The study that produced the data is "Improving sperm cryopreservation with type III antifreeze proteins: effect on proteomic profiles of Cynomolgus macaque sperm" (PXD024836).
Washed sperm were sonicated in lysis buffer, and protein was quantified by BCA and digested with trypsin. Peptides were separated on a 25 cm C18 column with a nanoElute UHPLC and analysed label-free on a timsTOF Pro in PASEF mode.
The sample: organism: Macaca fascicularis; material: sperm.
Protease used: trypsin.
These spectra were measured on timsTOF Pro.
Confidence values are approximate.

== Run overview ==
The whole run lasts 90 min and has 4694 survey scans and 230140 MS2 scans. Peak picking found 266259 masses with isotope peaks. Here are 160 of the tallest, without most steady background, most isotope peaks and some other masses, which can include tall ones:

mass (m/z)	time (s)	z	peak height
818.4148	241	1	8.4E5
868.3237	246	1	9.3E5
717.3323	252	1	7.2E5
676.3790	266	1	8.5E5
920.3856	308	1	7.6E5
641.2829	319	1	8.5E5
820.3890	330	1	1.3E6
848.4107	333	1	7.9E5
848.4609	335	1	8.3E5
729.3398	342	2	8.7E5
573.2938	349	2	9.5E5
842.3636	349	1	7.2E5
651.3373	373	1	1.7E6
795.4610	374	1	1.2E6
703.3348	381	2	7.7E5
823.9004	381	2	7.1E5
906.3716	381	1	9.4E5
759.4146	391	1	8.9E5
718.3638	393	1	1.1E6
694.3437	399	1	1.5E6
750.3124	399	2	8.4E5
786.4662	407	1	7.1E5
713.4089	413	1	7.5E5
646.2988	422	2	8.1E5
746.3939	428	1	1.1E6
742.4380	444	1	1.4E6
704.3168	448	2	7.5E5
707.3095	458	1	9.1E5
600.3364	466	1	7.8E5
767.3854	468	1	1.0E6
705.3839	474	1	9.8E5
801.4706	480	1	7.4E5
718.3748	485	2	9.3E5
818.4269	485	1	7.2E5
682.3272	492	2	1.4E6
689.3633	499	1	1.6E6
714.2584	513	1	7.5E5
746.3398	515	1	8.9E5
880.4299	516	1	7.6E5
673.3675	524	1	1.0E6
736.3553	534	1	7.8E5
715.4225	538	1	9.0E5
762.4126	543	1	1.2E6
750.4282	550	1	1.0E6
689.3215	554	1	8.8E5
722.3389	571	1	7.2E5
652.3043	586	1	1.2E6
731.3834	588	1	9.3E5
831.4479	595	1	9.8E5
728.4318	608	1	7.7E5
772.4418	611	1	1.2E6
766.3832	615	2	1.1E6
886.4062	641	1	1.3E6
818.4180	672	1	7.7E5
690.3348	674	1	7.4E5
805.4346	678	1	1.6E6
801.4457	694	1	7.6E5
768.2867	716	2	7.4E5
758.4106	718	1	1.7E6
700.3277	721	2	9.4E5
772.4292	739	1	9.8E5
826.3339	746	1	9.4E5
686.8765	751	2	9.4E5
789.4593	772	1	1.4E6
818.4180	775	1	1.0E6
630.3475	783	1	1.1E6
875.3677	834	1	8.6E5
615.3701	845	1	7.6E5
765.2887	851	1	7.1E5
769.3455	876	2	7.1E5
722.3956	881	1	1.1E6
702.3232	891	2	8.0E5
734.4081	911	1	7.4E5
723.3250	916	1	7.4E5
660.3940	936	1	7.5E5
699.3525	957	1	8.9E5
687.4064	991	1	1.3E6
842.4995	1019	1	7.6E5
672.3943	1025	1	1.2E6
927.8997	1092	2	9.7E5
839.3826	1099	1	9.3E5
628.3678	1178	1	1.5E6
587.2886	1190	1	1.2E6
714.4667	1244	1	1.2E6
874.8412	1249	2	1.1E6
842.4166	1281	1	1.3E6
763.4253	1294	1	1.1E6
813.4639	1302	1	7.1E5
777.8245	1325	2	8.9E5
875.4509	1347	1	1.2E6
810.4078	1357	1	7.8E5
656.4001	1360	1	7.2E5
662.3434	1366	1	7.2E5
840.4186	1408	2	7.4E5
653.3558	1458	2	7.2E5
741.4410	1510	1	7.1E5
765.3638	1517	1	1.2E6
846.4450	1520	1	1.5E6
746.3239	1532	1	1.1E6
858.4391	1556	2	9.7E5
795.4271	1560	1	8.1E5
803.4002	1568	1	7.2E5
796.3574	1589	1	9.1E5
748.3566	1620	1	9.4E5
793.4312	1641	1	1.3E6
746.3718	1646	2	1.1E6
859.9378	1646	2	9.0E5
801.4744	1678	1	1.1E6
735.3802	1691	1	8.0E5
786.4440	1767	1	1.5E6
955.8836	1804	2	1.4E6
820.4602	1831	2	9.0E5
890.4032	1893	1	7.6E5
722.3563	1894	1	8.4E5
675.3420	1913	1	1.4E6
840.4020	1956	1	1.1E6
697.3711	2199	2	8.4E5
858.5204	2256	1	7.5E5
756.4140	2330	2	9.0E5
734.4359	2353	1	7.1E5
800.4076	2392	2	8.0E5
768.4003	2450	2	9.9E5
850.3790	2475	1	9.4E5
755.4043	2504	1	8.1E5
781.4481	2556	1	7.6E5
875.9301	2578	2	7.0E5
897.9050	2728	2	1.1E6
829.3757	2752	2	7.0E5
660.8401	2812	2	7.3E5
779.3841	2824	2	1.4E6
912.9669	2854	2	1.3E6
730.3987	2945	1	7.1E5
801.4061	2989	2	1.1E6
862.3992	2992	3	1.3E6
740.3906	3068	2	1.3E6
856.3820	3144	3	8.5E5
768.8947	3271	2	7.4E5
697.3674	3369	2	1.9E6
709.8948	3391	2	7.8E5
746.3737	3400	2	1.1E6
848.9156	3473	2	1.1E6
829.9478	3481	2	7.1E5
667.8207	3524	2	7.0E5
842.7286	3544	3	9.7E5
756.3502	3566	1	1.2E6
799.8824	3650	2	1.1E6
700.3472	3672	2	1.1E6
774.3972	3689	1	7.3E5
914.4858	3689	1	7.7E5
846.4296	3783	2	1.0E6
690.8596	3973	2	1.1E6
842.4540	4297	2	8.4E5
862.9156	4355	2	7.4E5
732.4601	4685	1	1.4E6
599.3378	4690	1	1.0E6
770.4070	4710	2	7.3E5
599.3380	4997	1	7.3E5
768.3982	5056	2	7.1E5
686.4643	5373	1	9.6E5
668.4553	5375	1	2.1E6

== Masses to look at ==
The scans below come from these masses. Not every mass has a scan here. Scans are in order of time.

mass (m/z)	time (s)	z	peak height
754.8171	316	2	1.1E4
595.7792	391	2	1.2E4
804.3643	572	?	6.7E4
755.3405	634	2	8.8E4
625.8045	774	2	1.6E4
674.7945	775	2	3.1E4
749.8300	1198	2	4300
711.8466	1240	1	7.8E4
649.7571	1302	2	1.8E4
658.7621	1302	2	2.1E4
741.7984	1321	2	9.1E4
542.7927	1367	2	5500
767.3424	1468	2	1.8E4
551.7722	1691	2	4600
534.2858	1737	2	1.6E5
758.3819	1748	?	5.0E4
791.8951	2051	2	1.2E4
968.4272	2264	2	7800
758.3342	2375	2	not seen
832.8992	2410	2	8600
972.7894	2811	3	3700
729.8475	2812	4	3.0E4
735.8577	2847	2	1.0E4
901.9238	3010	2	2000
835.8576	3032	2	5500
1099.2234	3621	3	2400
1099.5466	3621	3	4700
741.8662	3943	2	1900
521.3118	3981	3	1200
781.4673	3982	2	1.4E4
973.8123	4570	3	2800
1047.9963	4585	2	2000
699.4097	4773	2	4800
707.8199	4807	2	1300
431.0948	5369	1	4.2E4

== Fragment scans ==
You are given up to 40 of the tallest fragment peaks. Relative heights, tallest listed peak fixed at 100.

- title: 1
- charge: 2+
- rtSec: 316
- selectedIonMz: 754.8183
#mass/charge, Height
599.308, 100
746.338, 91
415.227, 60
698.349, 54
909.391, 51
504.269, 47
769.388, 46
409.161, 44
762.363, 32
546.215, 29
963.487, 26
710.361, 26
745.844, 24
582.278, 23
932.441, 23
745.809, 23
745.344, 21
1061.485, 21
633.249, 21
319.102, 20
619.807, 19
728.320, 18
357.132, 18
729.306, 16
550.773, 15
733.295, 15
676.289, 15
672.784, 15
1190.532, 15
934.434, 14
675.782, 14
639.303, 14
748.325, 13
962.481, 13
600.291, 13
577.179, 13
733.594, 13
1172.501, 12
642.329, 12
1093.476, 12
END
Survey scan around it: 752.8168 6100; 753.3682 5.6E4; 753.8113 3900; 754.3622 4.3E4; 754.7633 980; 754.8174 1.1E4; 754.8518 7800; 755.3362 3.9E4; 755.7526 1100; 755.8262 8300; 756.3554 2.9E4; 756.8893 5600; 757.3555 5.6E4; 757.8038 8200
Proposed sequence: TGC[+57.0215]EEYAGHGQATK - 99%
Assigned peaks:
* 319.10 = b3
* 504.27 = y5
* 577.18 = b5
* 675.78 = y12 2+
* 676.29 = y12 2+ isotope
* 698.35 = y7
* 745.81 = precursor-H2O 2+
* 769.39 = y8
* 932.44 = y9
* 1061.49 = y10
* 1172.50 = y11-H2O
* 1190.53 = y11

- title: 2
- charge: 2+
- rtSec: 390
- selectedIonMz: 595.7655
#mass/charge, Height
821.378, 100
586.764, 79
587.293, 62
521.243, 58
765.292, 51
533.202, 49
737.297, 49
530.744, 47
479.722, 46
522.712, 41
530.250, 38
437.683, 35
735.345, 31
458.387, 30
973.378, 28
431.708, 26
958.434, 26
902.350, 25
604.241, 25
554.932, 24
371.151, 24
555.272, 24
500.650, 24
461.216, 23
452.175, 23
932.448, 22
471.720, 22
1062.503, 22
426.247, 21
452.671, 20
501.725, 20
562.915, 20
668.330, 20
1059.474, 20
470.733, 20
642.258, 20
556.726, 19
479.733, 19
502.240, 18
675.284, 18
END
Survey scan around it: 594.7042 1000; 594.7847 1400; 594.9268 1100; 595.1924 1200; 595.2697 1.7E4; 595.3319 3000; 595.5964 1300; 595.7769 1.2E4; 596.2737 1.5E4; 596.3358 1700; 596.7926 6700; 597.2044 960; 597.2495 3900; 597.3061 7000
Proposed sequence: MTHEEHHAAK - 99%
Assigned peaks:
* 426.25 = y4
* 479.73 = y8 2+
* 521.24 = y9-H2O 2+
* 522.71 = b9 2+
* 530.25 = y9 2+
* 533.20 = internal HEEH
* 586.76 = precursor-H2O 2+
* 737.30 = a6
* 765.29 = b6
* 821.38 = y7
* 902.35 = b7
* 958.43 = y8
* 973.38 = b8
* 1059.47 = y9

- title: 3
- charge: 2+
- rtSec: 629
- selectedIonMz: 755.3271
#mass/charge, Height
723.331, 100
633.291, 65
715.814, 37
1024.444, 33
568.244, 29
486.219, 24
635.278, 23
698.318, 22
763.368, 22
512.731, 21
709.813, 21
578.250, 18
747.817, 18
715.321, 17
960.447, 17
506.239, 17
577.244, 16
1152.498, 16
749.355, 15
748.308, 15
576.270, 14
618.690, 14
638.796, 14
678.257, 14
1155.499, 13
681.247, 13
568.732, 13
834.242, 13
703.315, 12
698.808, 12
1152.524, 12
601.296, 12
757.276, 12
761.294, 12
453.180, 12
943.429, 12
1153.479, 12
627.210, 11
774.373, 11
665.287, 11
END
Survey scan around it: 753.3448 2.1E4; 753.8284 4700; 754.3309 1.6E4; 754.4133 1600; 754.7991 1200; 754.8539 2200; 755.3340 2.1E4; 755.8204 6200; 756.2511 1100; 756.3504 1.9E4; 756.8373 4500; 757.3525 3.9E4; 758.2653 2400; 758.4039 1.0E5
Proposed sequence: DEIQNM[+15.9949]KEEMAR - 99%
Assigned peaks:
* 486.22 = b4
* 506.24 = y4
* 512.73 = y8 2+
* 568.24 = y9-NH3 2+
* 633.29 = y10 2+
* 635.28 = y5
* 723.33 = precursor-CH4SO 2+
* 763.37 = y6
* 960.45 = y8-CH4SO
* 1024.44 = y8
* 1152.52 = y9

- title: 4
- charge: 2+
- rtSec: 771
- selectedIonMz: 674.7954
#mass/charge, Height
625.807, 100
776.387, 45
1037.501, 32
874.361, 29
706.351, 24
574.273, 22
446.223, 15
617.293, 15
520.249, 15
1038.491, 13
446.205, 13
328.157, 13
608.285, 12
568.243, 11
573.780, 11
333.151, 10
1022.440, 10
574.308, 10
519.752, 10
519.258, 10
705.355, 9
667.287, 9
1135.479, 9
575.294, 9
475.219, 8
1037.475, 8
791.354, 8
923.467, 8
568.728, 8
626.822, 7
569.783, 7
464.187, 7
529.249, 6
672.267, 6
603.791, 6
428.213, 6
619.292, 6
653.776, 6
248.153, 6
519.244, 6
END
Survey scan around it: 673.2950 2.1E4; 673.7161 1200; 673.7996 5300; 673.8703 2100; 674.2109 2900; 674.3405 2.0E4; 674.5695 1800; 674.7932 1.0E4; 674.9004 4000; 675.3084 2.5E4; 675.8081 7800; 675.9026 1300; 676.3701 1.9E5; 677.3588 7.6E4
Proposed sequence: NVNFAMKS[+79.9663]ETK - 65%; NVNFAMKSET[+79.9663]K - 35%
The site of the modification is ambiguous.
Assigned peaks for the first candidate:
* 328.16 = b3
* 446.22 = y4-H3PO4
* 519.26 = y9-H3PO4 2+
* 529.25 = b5-NH3
* 568.24 = y9 2+
* 574.31 = y5-H3PO4
* 625.81 = precursor-H3PO4 2+
* 705.36 = y6-H3PO4
* 776.39 = y7-H3PO4
* 874.36 = y7
* 923.47 = y8-H3PO4
* 1037.50 = y9-H3PO4
* 1135.48 = y9

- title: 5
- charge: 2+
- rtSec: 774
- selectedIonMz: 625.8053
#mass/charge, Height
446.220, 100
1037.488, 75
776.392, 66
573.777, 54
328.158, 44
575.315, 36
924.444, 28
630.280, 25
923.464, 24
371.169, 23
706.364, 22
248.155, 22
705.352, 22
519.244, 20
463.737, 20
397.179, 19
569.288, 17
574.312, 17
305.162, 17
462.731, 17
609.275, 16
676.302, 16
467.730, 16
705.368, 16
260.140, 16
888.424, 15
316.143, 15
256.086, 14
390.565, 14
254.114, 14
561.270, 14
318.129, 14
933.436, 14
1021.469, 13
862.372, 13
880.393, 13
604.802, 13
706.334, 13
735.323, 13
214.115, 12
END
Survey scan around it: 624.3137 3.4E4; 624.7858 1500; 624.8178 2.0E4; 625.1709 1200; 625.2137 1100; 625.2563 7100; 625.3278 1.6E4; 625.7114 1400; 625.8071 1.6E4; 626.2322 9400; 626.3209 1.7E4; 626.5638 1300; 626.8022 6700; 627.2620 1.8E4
Proposed sequence: NVNFAMKSET[-18.0106]K - 60%; NVNFAMKS[-18.0106]ETK - 15%; NVNFAMKSE[-18.0106]TK - 10%
The site of the modification is ambiguous.
Assigned peaks for the first candidate:
* 214.12 = b2
* 328.16 = b3
* 446.22 = y4
* 519.24 = y9 2+
* 574.31 = y5
* 705.35 = y6
* 776.39 = y7
* 923.46 = y8
* 1021.47 = b9
* 1037.49 = y9

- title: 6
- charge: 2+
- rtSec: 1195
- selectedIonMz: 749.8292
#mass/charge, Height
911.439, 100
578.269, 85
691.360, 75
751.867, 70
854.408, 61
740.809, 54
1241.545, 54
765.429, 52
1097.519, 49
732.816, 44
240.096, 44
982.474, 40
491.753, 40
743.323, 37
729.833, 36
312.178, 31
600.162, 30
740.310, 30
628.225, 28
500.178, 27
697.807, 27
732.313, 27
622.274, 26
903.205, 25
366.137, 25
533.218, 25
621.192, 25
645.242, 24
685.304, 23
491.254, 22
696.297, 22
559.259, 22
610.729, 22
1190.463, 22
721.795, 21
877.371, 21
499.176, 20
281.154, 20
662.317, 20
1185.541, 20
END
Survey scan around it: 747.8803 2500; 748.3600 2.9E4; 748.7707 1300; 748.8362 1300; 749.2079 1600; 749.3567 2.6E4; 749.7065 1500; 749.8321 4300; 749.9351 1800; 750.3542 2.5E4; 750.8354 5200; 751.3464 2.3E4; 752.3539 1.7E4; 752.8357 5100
Proposed sequence: EQGSDAGYLSESQK - 99%
Assigned peaks:
* 240.10 = b2-H2O
* 491.25 = y4
* 491.75 = y9 2+
* 499.18 = b5-H2O
* 578.27 = y5
* 628.23 = b7-NH3
* 645.24 = b7
* 685.30 = y13 2+
* 691.36 = y6
* 854.41 = y7
* 911.44 = y8
* 982.47 = y9
* 1097.52 = y10
* 1241.55 = y12

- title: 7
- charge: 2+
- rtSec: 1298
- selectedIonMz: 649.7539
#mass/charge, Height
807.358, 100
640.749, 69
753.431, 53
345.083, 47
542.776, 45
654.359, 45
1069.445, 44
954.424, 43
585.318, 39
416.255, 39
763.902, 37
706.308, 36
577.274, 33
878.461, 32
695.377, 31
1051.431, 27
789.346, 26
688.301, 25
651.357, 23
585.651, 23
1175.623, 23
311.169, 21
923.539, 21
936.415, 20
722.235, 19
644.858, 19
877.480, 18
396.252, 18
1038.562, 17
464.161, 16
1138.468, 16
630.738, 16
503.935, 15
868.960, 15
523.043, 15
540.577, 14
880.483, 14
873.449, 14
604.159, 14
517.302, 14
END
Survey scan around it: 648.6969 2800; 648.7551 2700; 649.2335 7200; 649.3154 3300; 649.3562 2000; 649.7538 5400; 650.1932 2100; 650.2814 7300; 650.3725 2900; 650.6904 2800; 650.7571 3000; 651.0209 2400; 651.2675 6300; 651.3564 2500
Proposed sequence: C[+57.0215]S[-18.0106]DFTEEIC[+57.0215]R - 75%; C[+57.0215]SD[-18.0106]FTEEIC[+57.0215]R - 15%
The site of the modification is ambiguous.
Assigned peaks for the first candidate:
* 345.08 = b3
* 577.27 = y4
* 640.75 = precursor-H2O 2+
* 688.30 = y5-H2O
* 706.31 = y5
* 722.24 = b6
* 789.35 = y6-H2O
* 807.36 = y6
* 936.42 = y7-H2O
* 954.42 = y7
* 1051.43 = y8-H2O
* 1069.45 = y8
* 1138.47 = y9

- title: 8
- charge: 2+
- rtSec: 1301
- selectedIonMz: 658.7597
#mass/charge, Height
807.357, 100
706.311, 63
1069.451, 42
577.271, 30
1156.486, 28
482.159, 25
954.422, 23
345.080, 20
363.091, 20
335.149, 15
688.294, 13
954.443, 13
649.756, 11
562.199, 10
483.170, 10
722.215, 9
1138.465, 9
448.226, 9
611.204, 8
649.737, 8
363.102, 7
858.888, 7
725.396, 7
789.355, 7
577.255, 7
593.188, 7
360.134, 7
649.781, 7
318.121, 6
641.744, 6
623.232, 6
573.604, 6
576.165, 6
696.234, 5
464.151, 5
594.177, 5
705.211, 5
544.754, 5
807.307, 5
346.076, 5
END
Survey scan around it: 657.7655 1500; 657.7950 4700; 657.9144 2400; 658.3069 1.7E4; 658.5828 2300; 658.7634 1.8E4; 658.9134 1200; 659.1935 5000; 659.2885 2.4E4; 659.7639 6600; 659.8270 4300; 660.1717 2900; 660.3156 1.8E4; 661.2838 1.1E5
Proposed sequence: C[+57.0215]SDFTEEIC[+57.0215]R - 99%
Assigned peaks:
* 318.12 = y2-NH3
* 335.15 = y2
* 345.08 = b3-H2O
* 360.13 = internal TEE
* 363.10 = b3
* 448.23 = y3
* 577.27 = y4
* 593.19 = b5-H2O
* 611.20 = b5
* 649.76 = precursor-H2O 2+
* 688.29 = y5-H2O
* 706.31 = y5
* 789.36 = y6-H2O
* 807.36 = y6
* 954.44 = y7
* 1069.45 = y8
* 1138.47 = y9-H2O
* 1156.49 = y9

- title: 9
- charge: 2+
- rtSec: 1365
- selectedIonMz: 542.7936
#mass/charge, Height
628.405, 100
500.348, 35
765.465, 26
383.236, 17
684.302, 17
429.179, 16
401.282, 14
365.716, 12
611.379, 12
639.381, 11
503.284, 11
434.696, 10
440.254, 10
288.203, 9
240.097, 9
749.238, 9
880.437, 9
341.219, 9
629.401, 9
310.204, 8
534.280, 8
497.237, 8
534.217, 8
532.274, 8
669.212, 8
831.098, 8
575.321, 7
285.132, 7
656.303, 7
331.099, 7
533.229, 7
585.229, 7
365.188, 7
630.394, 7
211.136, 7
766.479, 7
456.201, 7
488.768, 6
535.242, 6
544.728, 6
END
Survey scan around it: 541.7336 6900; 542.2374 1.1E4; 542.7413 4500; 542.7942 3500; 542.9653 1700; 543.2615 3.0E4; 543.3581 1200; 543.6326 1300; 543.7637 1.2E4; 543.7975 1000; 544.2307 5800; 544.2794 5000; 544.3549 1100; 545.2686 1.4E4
Proposed sequence: GDFHQVIIR - 99%
Assigned peaks:
* 285.13 = internal FH
* 288.20 = y2
* 365.19 = internal HQV
* 383.24 = y6 2+
* 401.28 = y3
* 500.35 = y4
* 534.28 = precursor-NH3 2+
* 585.23 = b5
* 611.38 = y5-NH3
* 628.41 = y5
* 656.30 = a6
* 684.30 = b6
* 765.47 = y6

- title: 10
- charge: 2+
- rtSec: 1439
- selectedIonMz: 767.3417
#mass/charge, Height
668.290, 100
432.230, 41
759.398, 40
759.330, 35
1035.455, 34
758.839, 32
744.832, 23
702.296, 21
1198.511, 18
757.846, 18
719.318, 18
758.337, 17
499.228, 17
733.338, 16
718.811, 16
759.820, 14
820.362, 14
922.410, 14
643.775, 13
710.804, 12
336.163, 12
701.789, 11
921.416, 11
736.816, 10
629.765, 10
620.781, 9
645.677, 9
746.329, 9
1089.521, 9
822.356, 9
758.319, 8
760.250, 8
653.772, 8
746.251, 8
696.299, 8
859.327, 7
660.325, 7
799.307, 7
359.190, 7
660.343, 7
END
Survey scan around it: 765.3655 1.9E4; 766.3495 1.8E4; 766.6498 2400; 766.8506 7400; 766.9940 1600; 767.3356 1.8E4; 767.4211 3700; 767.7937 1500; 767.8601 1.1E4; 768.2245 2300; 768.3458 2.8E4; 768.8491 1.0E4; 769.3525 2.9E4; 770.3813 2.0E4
Proposed sequence: PTHYNTSWDWAR - 99%
Assigned peaks:
* 336.16 = b3
* 432.23 = y3
* 499.23 = b4
* 668.29 = y10 2+
* 696.30 = b6-H2O
* 718.81 = y11 2+
* 719.32 = y11 2+ isotope
* 733.34 = y5
* 758.34 = precursor-H2O 2+
* 758.84 = precursor-NH3 2+
* 820.36 = y6
* 921.42 = y7
* 1035.46 = y8
* 1198.51 = y9

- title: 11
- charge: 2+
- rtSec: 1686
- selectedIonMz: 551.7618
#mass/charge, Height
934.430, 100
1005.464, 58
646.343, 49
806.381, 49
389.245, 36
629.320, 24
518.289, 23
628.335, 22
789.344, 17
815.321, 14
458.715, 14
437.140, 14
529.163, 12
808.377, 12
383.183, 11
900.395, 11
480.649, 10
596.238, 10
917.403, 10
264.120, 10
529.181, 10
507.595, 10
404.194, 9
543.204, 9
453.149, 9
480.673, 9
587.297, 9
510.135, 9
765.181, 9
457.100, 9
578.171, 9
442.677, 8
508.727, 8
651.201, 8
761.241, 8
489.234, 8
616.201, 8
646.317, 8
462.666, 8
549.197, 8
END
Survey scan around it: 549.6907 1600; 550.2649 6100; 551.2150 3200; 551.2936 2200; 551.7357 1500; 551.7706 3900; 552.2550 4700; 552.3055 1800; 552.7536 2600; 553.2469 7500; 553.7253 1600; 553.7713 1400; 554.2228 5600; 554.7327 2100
Proposed sequence: PAQC[+57.0215]QETIR - 99%
Assigned peaks:
* 389.25 = y3
* 458.72 = y7-H2O 2+
* 518.29 = y4
* 628.34 = y5-H2O
* 629.32 = y5-NH3
* 646.34 = y5
* 789.34 = y6-NH3
* 815.32 = b7
* 917.40 = y7-NH3
* 934.43 = y7
* 1005.46 = y8

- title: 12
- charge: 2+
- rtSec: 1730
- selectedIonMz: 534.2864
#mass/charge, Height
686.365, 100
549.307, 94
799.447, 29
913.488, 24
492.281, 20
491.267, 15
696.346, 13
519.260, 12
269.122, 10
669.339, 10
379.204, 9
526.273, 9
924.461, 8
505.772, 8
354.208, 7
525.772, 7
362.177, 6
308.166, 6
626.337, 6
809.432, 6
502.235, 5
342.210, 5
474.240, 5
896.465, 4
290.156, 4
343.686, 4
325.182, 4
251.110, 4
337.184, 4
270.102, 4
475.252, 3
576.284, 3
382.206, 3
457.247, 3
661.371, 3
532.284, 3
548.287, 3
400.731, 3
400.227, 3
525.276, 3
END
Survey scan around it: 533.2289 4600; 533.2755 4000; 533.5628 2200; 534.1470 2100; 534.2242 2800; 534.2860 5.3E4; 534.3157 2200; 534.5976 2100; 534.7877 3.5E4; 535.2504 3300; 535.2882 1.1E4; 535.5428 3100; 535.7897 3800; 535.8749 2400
Proposed sequence: no peptide assigned

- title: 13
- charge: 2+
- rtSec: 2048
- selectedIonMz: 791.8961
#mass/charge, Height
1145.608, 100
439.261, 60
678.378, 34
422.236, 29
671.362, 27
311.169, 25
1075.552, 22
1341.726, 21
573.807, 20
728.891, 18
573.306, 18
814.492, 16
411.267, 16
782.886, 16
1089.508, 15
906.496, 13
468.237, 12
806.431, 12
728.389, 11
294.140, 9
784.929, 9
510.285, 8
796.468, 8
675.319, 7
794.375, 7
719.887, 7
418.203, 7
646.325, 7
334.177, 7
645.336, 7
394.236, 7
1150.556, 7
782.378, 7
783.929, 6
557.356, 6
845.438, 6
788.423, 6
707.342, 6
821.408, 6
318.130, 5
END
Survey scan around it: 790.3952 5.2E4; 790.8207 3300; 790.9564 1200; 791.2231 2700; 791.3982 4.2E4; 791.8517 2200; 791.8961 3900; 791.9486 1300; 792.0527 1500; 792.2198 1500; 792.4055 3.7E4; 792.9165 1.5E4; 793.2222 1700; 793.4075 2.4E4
Proposed sequence: no peptide assigned

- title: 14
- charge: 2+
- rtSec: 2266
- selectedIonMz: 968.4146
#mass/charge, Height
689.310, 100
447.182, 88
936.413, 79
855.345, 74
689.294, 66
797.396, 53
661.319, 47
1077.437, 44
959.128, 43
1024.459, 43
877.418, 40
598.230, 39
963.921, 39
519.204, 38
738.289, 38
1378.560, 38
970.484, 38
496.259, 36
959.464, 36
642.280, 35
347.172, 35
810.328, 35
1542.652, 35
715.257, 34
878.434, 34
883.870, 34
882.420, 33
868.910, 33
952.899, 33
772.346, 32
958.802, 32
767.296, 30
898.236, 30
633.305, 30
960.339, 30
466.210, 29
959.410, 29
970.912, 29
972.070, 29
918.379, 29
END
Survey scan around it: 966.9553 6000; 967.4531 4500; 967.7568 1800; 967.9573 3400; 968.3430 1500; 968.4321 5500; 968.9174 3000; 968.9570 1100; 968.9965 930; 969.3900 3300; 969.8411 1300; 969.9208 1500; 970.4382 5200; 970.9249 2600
Proposed sequence: LGEM[+15.9949]IETAYGENFAC[+57.0215]SK - 60%
Assigned peaks:
* 661.32 = a6
* 689.31 = b6
* 772.35 = b7-H2O
* 810.33 = y14-NH3 2+
* 959.41 = precursor-H2O 2+
* 1024.46 = b9
* 1542.65 = b14

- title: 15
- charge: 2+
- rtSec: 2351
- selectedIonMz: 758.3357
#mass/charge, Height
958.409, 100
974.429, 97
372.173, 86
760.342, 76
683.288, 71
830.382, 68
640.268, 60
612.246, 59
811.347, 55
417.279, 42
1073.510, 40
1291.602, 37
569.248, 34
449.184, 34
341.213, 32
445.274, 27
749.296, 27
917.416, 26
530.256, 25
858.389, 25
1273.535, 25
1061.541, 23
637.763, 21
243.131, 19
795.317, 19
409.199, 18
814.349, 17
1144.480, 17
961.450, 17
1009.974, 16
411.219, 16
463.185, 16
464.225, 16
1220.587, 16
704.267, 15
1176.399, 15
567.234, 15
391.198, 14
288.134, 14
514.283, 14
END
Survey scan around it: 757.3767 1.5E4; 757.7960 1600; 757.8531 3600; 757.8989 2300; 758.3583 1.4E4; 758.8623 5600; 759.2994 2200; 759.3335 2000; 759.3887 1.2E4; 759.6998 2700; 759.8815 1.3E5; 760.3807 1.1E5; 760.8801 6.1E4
Proposed sequence: LEEWFQNC[+57.0215]YAR - 99%
Assigned peaks:
* 243.13 = b2
* 372.17 = b3
* 569.25 = y4
* 683.29 = y5
* 811.35 = y6
* 958.41 = y7
* 1144.48 = y8
* 1273.54 = y9

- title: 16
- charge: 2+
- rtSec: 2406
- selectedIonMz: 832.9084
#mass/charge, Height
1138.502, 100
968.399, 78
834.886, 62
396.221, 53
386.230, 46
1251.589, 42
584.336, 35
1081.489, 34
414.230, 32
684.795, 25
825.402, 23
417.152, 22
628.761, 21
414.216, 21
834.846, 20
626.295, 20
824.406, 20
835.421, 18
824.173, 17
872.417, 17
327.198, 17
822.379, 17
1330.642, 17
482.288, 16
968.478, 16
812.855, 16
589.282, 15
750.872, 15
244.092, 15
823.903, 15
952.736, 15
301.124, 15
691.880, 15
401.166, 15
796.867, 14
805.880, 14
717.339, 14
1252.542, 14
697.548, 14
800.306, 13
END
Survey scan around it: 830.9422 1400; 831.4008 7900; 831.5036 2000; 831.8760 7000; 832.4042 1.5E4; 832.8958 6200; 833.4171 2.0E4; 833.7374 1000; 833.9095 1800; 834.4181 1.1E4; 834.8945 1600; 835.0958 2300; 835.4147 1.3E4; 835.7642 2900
Proposed sequence: VNSILGIDSAYDQNR - 90%
Assigned peaks:
* 244.09 = internal DQ
* 396.22 = b4-H2O
* 414.23 = b4
* 584.34 = b6
* 626.30 = y11 2+
* 717.34 = y13-H2O 2+
* 823.90 = precursor-H2O 2+
* 824.41 = precursor-NH3 2+
* 968.40 = y8
* 1081.49 = y9
* 1138.50 = y10
* 1251.59 = y11

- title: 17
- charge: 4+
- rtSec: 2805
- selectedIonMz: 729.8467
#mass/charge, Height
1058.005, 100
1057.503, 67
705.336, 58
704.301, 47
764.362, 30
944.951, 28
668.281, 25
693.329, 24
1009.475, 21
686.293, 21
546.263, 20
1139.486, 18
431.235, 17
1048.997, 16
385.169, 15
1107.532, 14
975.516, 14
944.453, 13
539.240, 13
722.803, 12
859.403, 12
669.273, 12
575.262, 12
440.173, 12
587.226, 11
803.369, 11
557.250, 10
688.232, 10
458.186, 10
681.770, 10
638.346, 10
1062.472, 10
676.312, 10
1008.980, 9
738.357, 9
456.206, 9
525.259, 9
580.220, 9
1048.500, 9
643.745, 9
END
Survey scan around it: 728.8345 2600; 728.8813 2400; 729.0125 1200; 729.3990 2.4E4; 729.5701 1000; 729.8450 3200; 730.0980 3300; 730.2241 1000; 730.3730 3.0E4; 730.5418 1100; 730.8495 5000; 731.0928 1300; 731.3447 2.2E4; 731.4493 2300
Proposed sequence: VEGSTTEVPEGLQLHTVGC[+57.0215]GTAFDFHK - 90%
Assigned peaks:
* 431.24 = y3
* 456.21 = b5-H2O
* 525.26 = internal PEGLQ
* 546.26 = y4
* 557.25 = b6-H2O
* 575.26 = b6
* 638.35 = internal PEGLQL
* 676.31 = y5-NH3
* 686.29 = b7-H2O
* 693.33 = y5
* 704.30 = b7
* 705.34 = y19 3+
* 738.36 = y20 3+
* 764.36 = y6
* 803.37 = b8
* 859.40 = y15 2+
* 944.45 = y17 2+
* 944.95 = y17 2+ isotope
* 1008.98 = y18 2+
* 1009.48 = y18 2+ isotope
* 1048.50 = y19-H2O 2+
* 1049.00 = y19-NH3 2+
* 1057.50 = y19 2+
* 1058.01 = y19 2+ isotope
* 1139.49 = y10

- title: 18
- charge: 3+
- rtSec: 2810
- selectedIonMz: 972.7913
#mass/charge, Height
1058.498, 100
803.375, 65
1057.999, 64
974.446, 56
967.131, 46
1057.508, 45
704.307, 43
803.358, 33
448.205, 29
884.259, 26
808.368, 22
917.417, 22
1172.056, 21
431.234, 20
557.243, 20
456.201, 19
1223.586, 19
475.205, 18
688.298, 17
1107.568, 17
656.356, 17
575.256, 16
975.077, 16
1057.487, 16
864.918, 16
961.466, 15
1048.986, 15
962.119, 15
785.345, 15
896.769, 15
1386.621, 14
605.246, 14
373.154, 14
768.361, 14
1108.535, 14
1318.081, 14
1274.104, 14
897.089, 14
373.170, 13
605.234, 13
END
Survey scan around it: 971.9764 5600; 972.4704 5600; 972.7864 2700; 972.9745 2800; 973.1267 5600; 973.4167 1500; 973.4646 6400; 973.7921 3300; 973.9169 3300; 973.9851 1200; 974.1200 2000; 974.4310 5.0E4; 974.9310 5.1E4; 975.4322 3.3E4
Same neutral mass as scan 17, in a different charge state and at about the same time. Recurring here: that scan's b6, b7, b8, y3 and y19 2+.
Proposed sequence: VEGSTTEVPEGLQLHTVGC[+57.0215]GTAFDFHK - 60%
Assigned peaks:
* 373.17 = b4
* 431.23 = y3
* 456.20 = b5-H2O
* 575.26 = b6
* 704.31 = b7
* 803.38 = b8
* 967.13 = precursor-NH3 3+
* 1048.99 = y19-NH3 2+
* 1057.51 = y19 2+

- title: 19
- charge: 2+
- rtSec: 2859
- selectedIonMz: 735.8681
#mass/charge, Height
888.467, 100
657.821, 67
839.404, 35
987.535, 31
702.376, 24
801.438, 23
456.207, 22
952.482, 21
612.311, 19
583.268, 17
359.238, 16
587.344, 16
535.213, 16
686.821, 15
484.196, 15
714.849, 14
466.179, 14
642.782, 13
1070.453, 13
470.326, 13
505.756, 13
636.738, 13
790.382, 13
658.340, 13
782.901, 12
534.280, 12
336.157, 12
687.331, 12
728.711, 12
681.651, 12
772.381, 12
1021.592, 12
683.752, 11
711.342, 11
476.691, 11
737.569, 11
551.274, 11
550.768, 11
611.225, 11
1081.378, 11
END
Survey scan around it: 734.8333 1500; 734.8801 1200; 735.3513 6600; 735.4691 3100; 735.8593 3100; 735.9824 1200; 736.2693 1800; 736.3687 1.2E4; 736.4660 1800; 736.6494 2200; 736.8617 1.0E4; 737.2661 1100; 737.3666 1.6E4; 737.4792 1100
Proposed sequence: VGPDDVSVDIDAIR - 99%
Assigned peaks:
* 359.24 = y3
* 456.21 = a5
* 484.20 = b5
* 583.27 = b6
* 587.34 = y5
* 657.82 = y12 2+
* 702.38 = y6
* 801.44 = y7
* 888.47 = y8
* 987.54 = y9

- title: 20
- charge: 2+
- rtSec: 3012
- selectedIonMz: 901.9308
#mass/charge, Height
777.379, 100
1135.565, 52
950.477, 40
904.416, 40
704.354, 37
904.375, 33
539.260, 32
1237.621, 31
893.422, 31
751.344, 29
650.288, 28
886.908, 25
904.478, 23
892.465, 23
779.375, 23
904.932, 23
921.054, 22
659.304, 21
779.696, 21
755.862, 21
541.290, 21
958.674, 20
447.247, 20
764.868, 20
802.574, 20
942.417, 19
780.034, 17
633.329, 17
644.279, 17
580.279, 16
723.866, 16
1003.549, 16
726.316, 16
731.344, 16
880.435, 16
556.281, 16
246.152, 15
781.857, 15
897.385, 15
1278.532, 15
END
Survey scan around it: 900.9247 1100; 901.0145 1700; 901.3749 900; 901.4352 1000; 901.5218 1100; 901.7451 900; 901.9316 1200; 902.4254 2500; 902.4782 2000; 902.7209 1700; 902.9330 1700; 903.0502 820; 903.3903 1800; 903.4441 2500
Proposed sequence: FGASGFTGQFVTEEVAR - 55%
Assigned peaks:
* 246.15 = y2
* 650.29 = b7-H2O
* 704.35 = y6
* 755.86 = y14-NH3 2+
* 893.42 = precursor-NH3 2+
* 950.48 = y8
* 1135.57 = y10

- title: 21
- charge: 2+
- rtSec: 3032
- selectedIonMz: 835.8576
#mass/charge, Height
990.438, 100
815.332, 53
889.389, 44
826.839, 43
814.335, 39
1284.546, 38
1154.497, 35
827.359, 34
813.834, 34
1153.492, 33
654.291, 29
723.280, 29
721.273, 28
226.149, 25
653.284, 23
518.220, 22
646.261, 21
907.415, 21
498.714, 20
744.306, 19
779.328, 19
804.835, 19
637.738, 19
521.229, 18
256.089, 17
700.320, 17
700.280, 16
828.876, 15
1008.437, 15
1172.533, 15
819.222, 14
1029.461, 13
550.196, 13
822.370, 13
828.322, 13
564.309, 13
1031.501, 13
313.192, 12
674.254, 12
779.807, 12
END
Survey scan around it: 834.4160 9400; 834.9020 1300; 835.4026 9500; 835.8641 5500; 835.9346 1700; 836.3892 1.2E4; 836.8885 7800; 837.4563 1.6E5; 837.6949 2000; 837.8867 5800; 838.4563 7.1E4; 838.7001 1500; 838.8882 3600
Proposed sequence: unidentified

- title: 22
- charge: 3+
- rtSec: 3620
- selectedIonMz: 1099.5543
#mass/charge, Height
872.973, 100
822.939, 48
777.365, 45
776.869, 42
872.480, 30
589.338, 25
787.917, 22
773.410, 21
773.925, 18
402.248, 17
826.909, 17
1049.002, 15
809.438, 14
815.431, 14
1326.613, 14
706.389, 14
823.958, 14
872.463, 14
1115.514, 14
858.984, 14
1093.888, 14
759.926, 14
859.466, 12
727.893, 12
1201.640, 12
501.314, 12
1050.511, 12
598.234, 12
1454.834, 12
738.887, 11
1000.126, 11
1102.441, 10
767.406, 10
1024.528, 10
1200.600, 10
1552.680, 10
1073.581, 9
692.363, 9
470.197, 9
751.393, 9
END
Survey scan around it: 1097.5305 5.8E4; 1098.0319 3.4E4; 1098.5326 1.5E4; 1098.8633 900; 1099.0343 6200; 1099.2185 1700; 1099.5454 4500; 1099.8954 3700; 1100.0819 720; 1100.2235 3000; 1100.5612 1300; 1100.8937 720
Proposed sequence: no confident match

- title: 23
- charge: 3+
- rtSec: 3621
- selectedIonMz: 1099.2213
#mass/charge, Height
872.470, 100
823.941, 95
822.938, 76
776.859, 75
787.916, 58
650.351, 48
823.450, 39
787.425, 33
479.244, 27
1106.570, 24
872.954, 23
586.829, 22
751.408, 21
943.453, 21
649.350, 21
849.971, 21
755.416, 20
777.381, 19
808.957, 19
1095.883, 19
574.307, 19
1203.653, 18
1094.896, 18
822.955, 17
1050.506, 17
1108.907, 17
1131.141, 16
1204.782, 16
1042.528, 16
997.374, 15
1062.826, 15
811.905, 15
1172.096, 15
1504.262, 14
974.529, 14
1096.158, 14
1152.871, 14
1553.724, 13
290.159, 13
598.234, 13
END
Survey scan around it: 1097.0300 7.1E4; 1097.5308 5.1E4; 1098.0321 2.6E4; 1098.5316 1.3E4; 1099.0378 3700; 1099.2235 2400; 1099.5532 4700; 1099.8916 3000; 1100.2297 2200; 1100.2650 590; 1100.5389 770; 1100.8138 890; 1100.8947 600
Proposed sequence: VQLLQHPAQGQPLYAVPENQEGFYSVLNR - 90%
Assigned peaks:
* 649.35 = b12 2+
* 751.41 = y6
* 776.86 = y13 2+
* 787.43 = b14 2+
* 822.94 = b15 2+
* 872.47 = b16 2+
* 943.45 = y16 2+
* 1042.53 = b19 2+
* 1106.57 = b20 2+
* 1504.26 = b27 2+

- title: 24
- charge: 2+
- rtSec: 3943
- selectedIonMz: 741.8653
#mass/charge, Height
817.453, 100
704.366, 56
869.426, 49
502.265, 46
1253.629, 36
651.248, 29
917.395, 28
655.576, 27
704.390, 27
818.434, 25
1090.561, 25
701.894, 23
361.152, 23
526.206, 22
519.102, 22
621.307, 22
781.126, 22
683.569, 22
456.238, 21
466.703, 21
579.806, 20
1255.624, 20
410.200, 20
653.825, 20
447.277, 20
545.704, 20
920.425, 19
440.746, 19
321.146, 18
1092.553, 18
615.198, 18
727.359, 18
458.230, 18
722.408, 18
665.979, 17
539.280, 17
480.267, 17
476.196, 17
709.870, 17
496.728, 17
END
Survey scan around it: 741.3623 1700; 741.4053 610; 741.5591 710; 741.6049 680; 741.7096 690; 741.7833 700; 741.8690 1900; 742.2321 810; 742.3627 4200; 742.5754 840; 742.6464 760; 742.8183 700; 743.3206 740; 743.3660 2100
Proposed sequence: TQYSWLLDGFPR - 85%
Assigned peaks:
* 502.27 = y8 2+
* 704.37 = y6
* 817.45 = y7
* 1090.56 = y9
* 1253.63 = y10

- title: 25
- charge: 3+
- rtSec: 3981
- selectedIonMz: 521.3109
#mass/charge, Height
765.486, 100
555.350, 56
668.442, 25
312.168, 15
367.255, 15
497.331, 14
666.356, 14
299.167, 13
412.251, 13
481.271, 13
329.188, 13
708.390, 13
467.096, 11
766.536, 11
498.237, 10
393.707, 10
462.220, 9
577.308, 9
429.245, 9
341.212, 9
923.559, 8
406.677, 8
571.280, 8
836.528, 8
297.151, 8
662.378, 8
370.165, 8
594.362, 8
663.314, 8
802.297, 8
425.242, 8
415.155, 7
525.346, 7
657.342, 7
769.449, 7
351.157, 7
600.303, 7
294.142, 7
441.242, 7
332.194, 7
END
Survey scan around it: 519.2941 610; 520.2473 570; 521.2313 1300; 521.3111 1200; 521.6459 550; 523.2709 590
Proposed sequence: LQGLLNSAPLLLPGR - 99%
Assigned peaks:
* 299.17 = b3
* 312.17 = y3-NH3
* 329.19 = y3
* 341.21 = internal LLN
* 370.17 = internal NSAP
* 412.25 = b4
* 425.24 = y4-NH3
* 525.35 = b5
* 555.35 = y5
* 668.44 = y6
* 708.39 = b7-H2O
* 765.49 = y7
* 836.53 = y8
* 923.56 = y9

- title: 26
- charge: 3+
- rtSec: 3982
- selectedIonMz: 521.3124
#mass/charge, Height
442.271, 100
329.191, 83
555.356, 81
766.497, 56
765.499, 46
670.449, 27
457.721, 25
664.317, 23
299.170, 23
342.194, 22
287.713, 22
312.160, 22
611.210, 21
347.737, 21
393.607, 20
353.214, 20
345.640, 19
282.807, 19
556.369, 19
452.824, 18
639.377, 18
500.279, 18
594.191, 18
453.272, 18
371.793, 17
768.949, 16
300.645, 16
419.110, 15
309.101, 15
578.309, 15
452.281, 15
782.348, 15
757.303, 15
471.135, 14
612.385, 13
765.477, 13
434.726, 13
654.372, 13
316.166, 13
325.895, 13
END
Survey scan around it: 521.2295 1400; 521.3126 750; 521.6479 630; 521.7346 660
Same precursor as scan 25 and at about the same time. Recurring here: that scan's b3, y3, y5 and y7.
Proposed sequence: LQGLLNSAPLLLPGR - 90%
Assigned peaks:
* 299.17 = b3
* 312.16 = y3-NH3
* 329.19 = y3
* 442.27 = y4
* 453.27 = y9-H2O 2+
* 555.36 = y5
* 639.38 = b6
* 765.50 = y7

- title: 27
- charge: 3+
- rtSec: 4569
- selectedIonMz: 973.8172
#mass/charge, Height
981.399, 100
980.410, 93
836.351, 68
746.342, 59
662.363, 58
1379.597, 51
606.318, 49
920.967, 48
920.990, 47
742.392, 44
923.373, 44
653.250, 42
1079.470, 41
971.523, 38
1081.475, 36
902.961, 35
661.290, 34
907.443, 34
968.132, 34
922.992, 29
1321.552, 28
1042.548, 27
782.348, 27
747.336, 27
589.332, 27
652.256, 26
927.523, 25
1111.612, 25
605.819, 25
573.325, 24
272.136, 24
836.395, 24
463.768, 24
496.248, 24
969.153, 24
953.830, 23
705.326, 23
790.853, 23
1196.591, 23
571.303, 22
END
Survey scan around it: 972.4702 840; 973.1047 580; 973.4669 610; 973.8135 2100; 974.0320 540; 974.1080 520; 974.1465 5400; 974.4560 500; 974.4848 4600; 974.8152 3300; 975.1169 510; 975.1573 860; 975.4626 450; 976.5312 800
Proposed sequence: TPFVSPLLASQSLSIGNQVGSPESGHFY - 60%
Assigned peaks:
* 661.29 = y12 2+
* 746.34 = y14 2+
* 836.35 = y7
* 968.13 = precursor-NH3 3+
* 980.41 = y9
* 1079.47 = y10

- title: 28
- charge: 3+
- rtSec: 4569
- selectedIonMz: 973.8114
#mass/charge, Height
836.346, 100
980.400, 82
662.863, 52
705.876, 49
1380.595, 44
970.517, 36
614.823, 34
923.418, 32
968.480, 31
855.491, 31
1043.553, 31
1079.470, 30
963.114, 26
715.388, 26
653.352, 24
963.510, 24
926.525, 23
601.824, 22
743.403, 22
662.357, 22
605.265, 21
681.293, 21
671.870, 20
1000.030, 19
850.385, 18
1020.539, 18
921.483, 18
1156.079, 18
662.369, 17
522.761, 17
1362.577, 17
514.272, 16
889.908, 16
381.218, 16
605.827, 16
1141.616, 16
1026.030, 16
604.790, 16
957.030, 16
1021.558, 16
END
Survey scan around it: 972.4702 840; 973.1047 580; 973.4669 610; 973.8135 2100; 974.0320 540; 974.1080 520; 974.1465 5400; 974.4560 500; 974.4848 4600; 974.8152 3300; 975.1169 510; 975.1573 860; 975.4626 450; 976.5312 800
Proposed sequence: TPFVSPLLASQSLSIGNQVGSPESGHFY - 60%
Assigned peaks:
* 681.29 = y13-NH3 2+
* 836.35 = y7
* 855.49 = b8
* 889.91 = y17 2+
* 926.53 = b9
* 980.40 = y9
* 1079.47 = y10
* 1141.62 = b11

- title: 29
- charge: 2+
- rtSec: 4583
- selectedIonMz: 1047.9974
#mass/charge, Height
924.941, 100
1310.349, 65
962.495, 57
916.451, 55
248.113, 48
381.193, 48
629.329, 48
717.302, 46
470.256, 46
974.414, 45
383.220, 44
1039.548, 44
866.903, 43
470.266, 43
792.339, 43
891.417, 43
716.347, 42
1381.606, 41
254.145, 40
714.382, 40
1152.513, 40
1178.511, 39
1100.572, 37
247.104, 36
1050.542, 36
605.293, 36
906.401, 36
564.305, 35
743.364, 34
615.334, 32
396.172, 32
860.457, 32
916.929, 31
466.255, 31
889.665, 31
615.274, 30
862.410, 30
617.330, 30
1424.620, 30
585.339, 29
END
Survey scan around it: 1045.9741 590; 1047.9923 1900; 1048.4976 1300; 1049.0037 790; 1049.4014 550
Proposed sequence: TVMETALNEYNLSPSVVPM - 60%
Assigned peaks:
* 615.27 = b6-H2O
* 629.33 = y6
* 1152.51 = b10

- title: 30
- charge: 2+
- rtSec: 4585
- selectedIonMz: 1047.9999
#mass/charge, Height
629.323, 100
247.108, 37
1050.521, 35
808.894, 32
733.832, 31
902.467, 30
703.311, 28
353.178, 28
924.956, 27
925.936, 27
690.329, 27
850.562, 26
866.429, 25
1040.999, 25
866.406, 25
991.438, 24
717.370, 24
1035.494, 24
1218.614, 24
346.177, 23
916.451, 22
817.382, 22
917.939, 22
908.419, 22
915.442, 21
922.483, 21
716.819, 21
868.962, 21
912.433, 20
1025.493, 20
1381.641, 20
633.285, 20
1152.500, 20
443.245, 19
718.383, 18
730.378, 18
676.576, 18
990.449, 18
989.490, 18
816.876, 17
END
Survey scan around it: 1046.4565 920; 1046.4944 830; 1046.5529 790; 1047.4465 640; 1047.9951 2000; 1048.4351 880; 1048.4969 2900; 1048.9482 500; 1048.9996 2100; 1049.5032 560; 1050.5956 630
Proposed sequence: TVMETALNEYNLSPSVVPM - 60%
Assigned peaks:
* 247.11 = y2
* 346.18 = y3
* 629.32 = y6
* 633.29 = b6

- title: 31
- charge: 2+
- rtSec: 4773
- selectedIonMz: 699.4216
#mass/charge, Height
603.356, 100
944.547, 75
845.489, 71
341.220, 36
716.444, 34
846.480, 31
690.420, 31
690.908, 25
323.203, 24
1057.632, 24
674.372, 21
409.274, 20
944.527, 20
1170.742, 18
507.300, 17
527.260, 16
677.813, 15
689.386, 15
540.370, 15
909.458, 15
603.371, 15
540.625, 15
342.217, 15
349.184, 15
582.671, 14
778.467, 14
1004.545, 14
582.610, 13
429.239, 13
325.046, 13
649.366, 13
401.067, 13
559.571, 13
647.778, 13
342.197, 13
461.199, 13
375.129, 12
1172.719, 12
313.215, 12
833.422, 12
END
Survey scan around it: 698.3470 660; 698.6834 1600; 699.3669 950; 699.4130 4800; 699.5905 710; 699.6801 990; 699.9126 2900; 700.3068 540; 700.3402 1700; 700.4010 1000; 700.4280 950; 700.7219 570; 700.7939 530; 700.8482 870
Proposed sequence: QVLLVELPAFLR - 99%
Assigned peaks:
* 323.20 = b3-H2O
* 341.22 = b3
* 603.36 = y5
* 690.42 = precursor-H2O 2+
* 690.91 = precursor-NH3 2+
* 716.44 = y6
* 778.47 = b7-NH3
* 845.49 = y7
* 944.55 = y8
* 1057.63 = y9
* 1170.74 = y10

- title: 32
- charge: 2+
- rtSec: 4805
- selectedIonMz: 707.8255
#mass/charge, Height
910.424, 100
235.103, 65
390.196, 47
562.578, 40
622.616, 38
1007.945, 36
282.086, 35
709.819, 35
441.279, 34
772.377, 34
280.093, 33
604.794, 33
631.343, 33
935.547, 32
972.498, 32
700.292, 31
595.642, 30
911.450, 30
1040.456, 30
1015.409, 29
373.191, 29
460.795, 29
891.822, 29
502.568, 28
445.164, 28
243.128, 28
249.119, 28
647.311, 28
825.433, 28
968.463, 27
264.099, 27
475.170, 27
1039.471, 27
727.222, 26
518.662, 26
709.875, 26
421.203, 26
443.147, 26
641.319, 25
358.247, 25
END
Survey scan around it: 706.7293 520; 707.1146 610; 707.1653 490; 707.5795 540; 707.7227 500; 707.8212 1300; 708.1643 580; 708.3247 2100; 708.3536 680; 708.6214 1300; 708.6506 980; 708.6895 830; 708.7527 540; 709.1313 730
Proposed sequence: DFLEPLSGLYTC[+57.0215] - 85%
Assigned peaks:
* 235.10 = a2
* 280.09 = y2
* 421.20 = internal SGLY
* 631.34 = internal PLSGLY
* 700.29 = y6
* 910.42 = y8
* 972.50 = b9
* 1039.47 = y9

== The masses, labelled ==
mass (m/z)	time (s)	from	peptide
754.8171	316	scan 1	TGC[+57.0215]EEYAGHGQATK
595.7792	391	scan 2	MTHEEHHAAK
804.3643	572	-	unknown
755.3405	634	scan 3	DEIQNM[+15.9949]KEEMAR
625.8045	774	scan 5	NVNFAMKSET[-18.0106]K (site uncertain)
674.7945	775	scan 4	NVNFAMKS[+79.9663]ETK (site uncertain)
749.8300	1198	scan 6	EQGSDAGYLSESQK
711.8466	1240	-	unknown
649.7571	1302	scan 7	C[+57.0215]S[-18.0106]DFTEEIC[+57.0215]R (site uncertain)
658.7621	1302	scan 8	C[+57.0215]SDFTEEIC[+57.0215]R
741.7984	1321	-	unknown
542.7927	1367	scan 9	GDFHQVIIR
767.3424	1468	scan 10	PTHYNTSWDWAR
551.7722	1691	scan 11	PAQC[+57.0215]QETIR
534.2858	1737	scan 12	unknown
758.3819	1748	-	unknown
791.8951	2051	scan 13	unknown
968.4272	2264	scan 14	LGEM[+15.9949]IETAYGENFAC[+57.0215]SK (uncertain)
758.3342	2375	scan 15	LEEWFQNC[+57.0215]YAR
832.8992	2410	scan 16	VNSILGIDSAYDQNR
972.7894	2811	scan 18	VEGSTTEVPEGLQLHTVGC[+57.0215]GTAFDFHK (uncertain)
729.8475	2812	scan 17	VEGSTTEVPEGLQLHTVGC[+57.0215]GTAFDFHK
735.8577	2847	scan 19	VGPDDVSVDIDAIR
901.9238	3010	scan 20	FGASGFTGQFVTEEVAR (uncertain)
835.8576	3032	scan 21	unknown
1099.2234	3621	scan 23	VQLLQHPAQGQPLYAVPENQEGFYSVLNR
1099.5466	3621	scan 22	unknown
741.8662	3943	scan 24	TQYSWLLDGFPR
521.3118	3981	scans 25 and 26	LQGLLNSAPLLLPGR
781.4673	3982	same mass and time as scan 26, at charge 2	LQGLLNSAPLLLPGR
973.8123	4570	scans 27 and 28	TPFVSPLLASQSLSIGNQVGSPESGHFY (uncertain)
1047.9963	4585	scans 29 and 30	TVMETALNEYNLSPSVVPM (uncertain)
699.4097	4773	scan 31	QVLLVELPAFLR
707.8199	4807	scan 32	DFLEPLSGLYTC[+57.0215]
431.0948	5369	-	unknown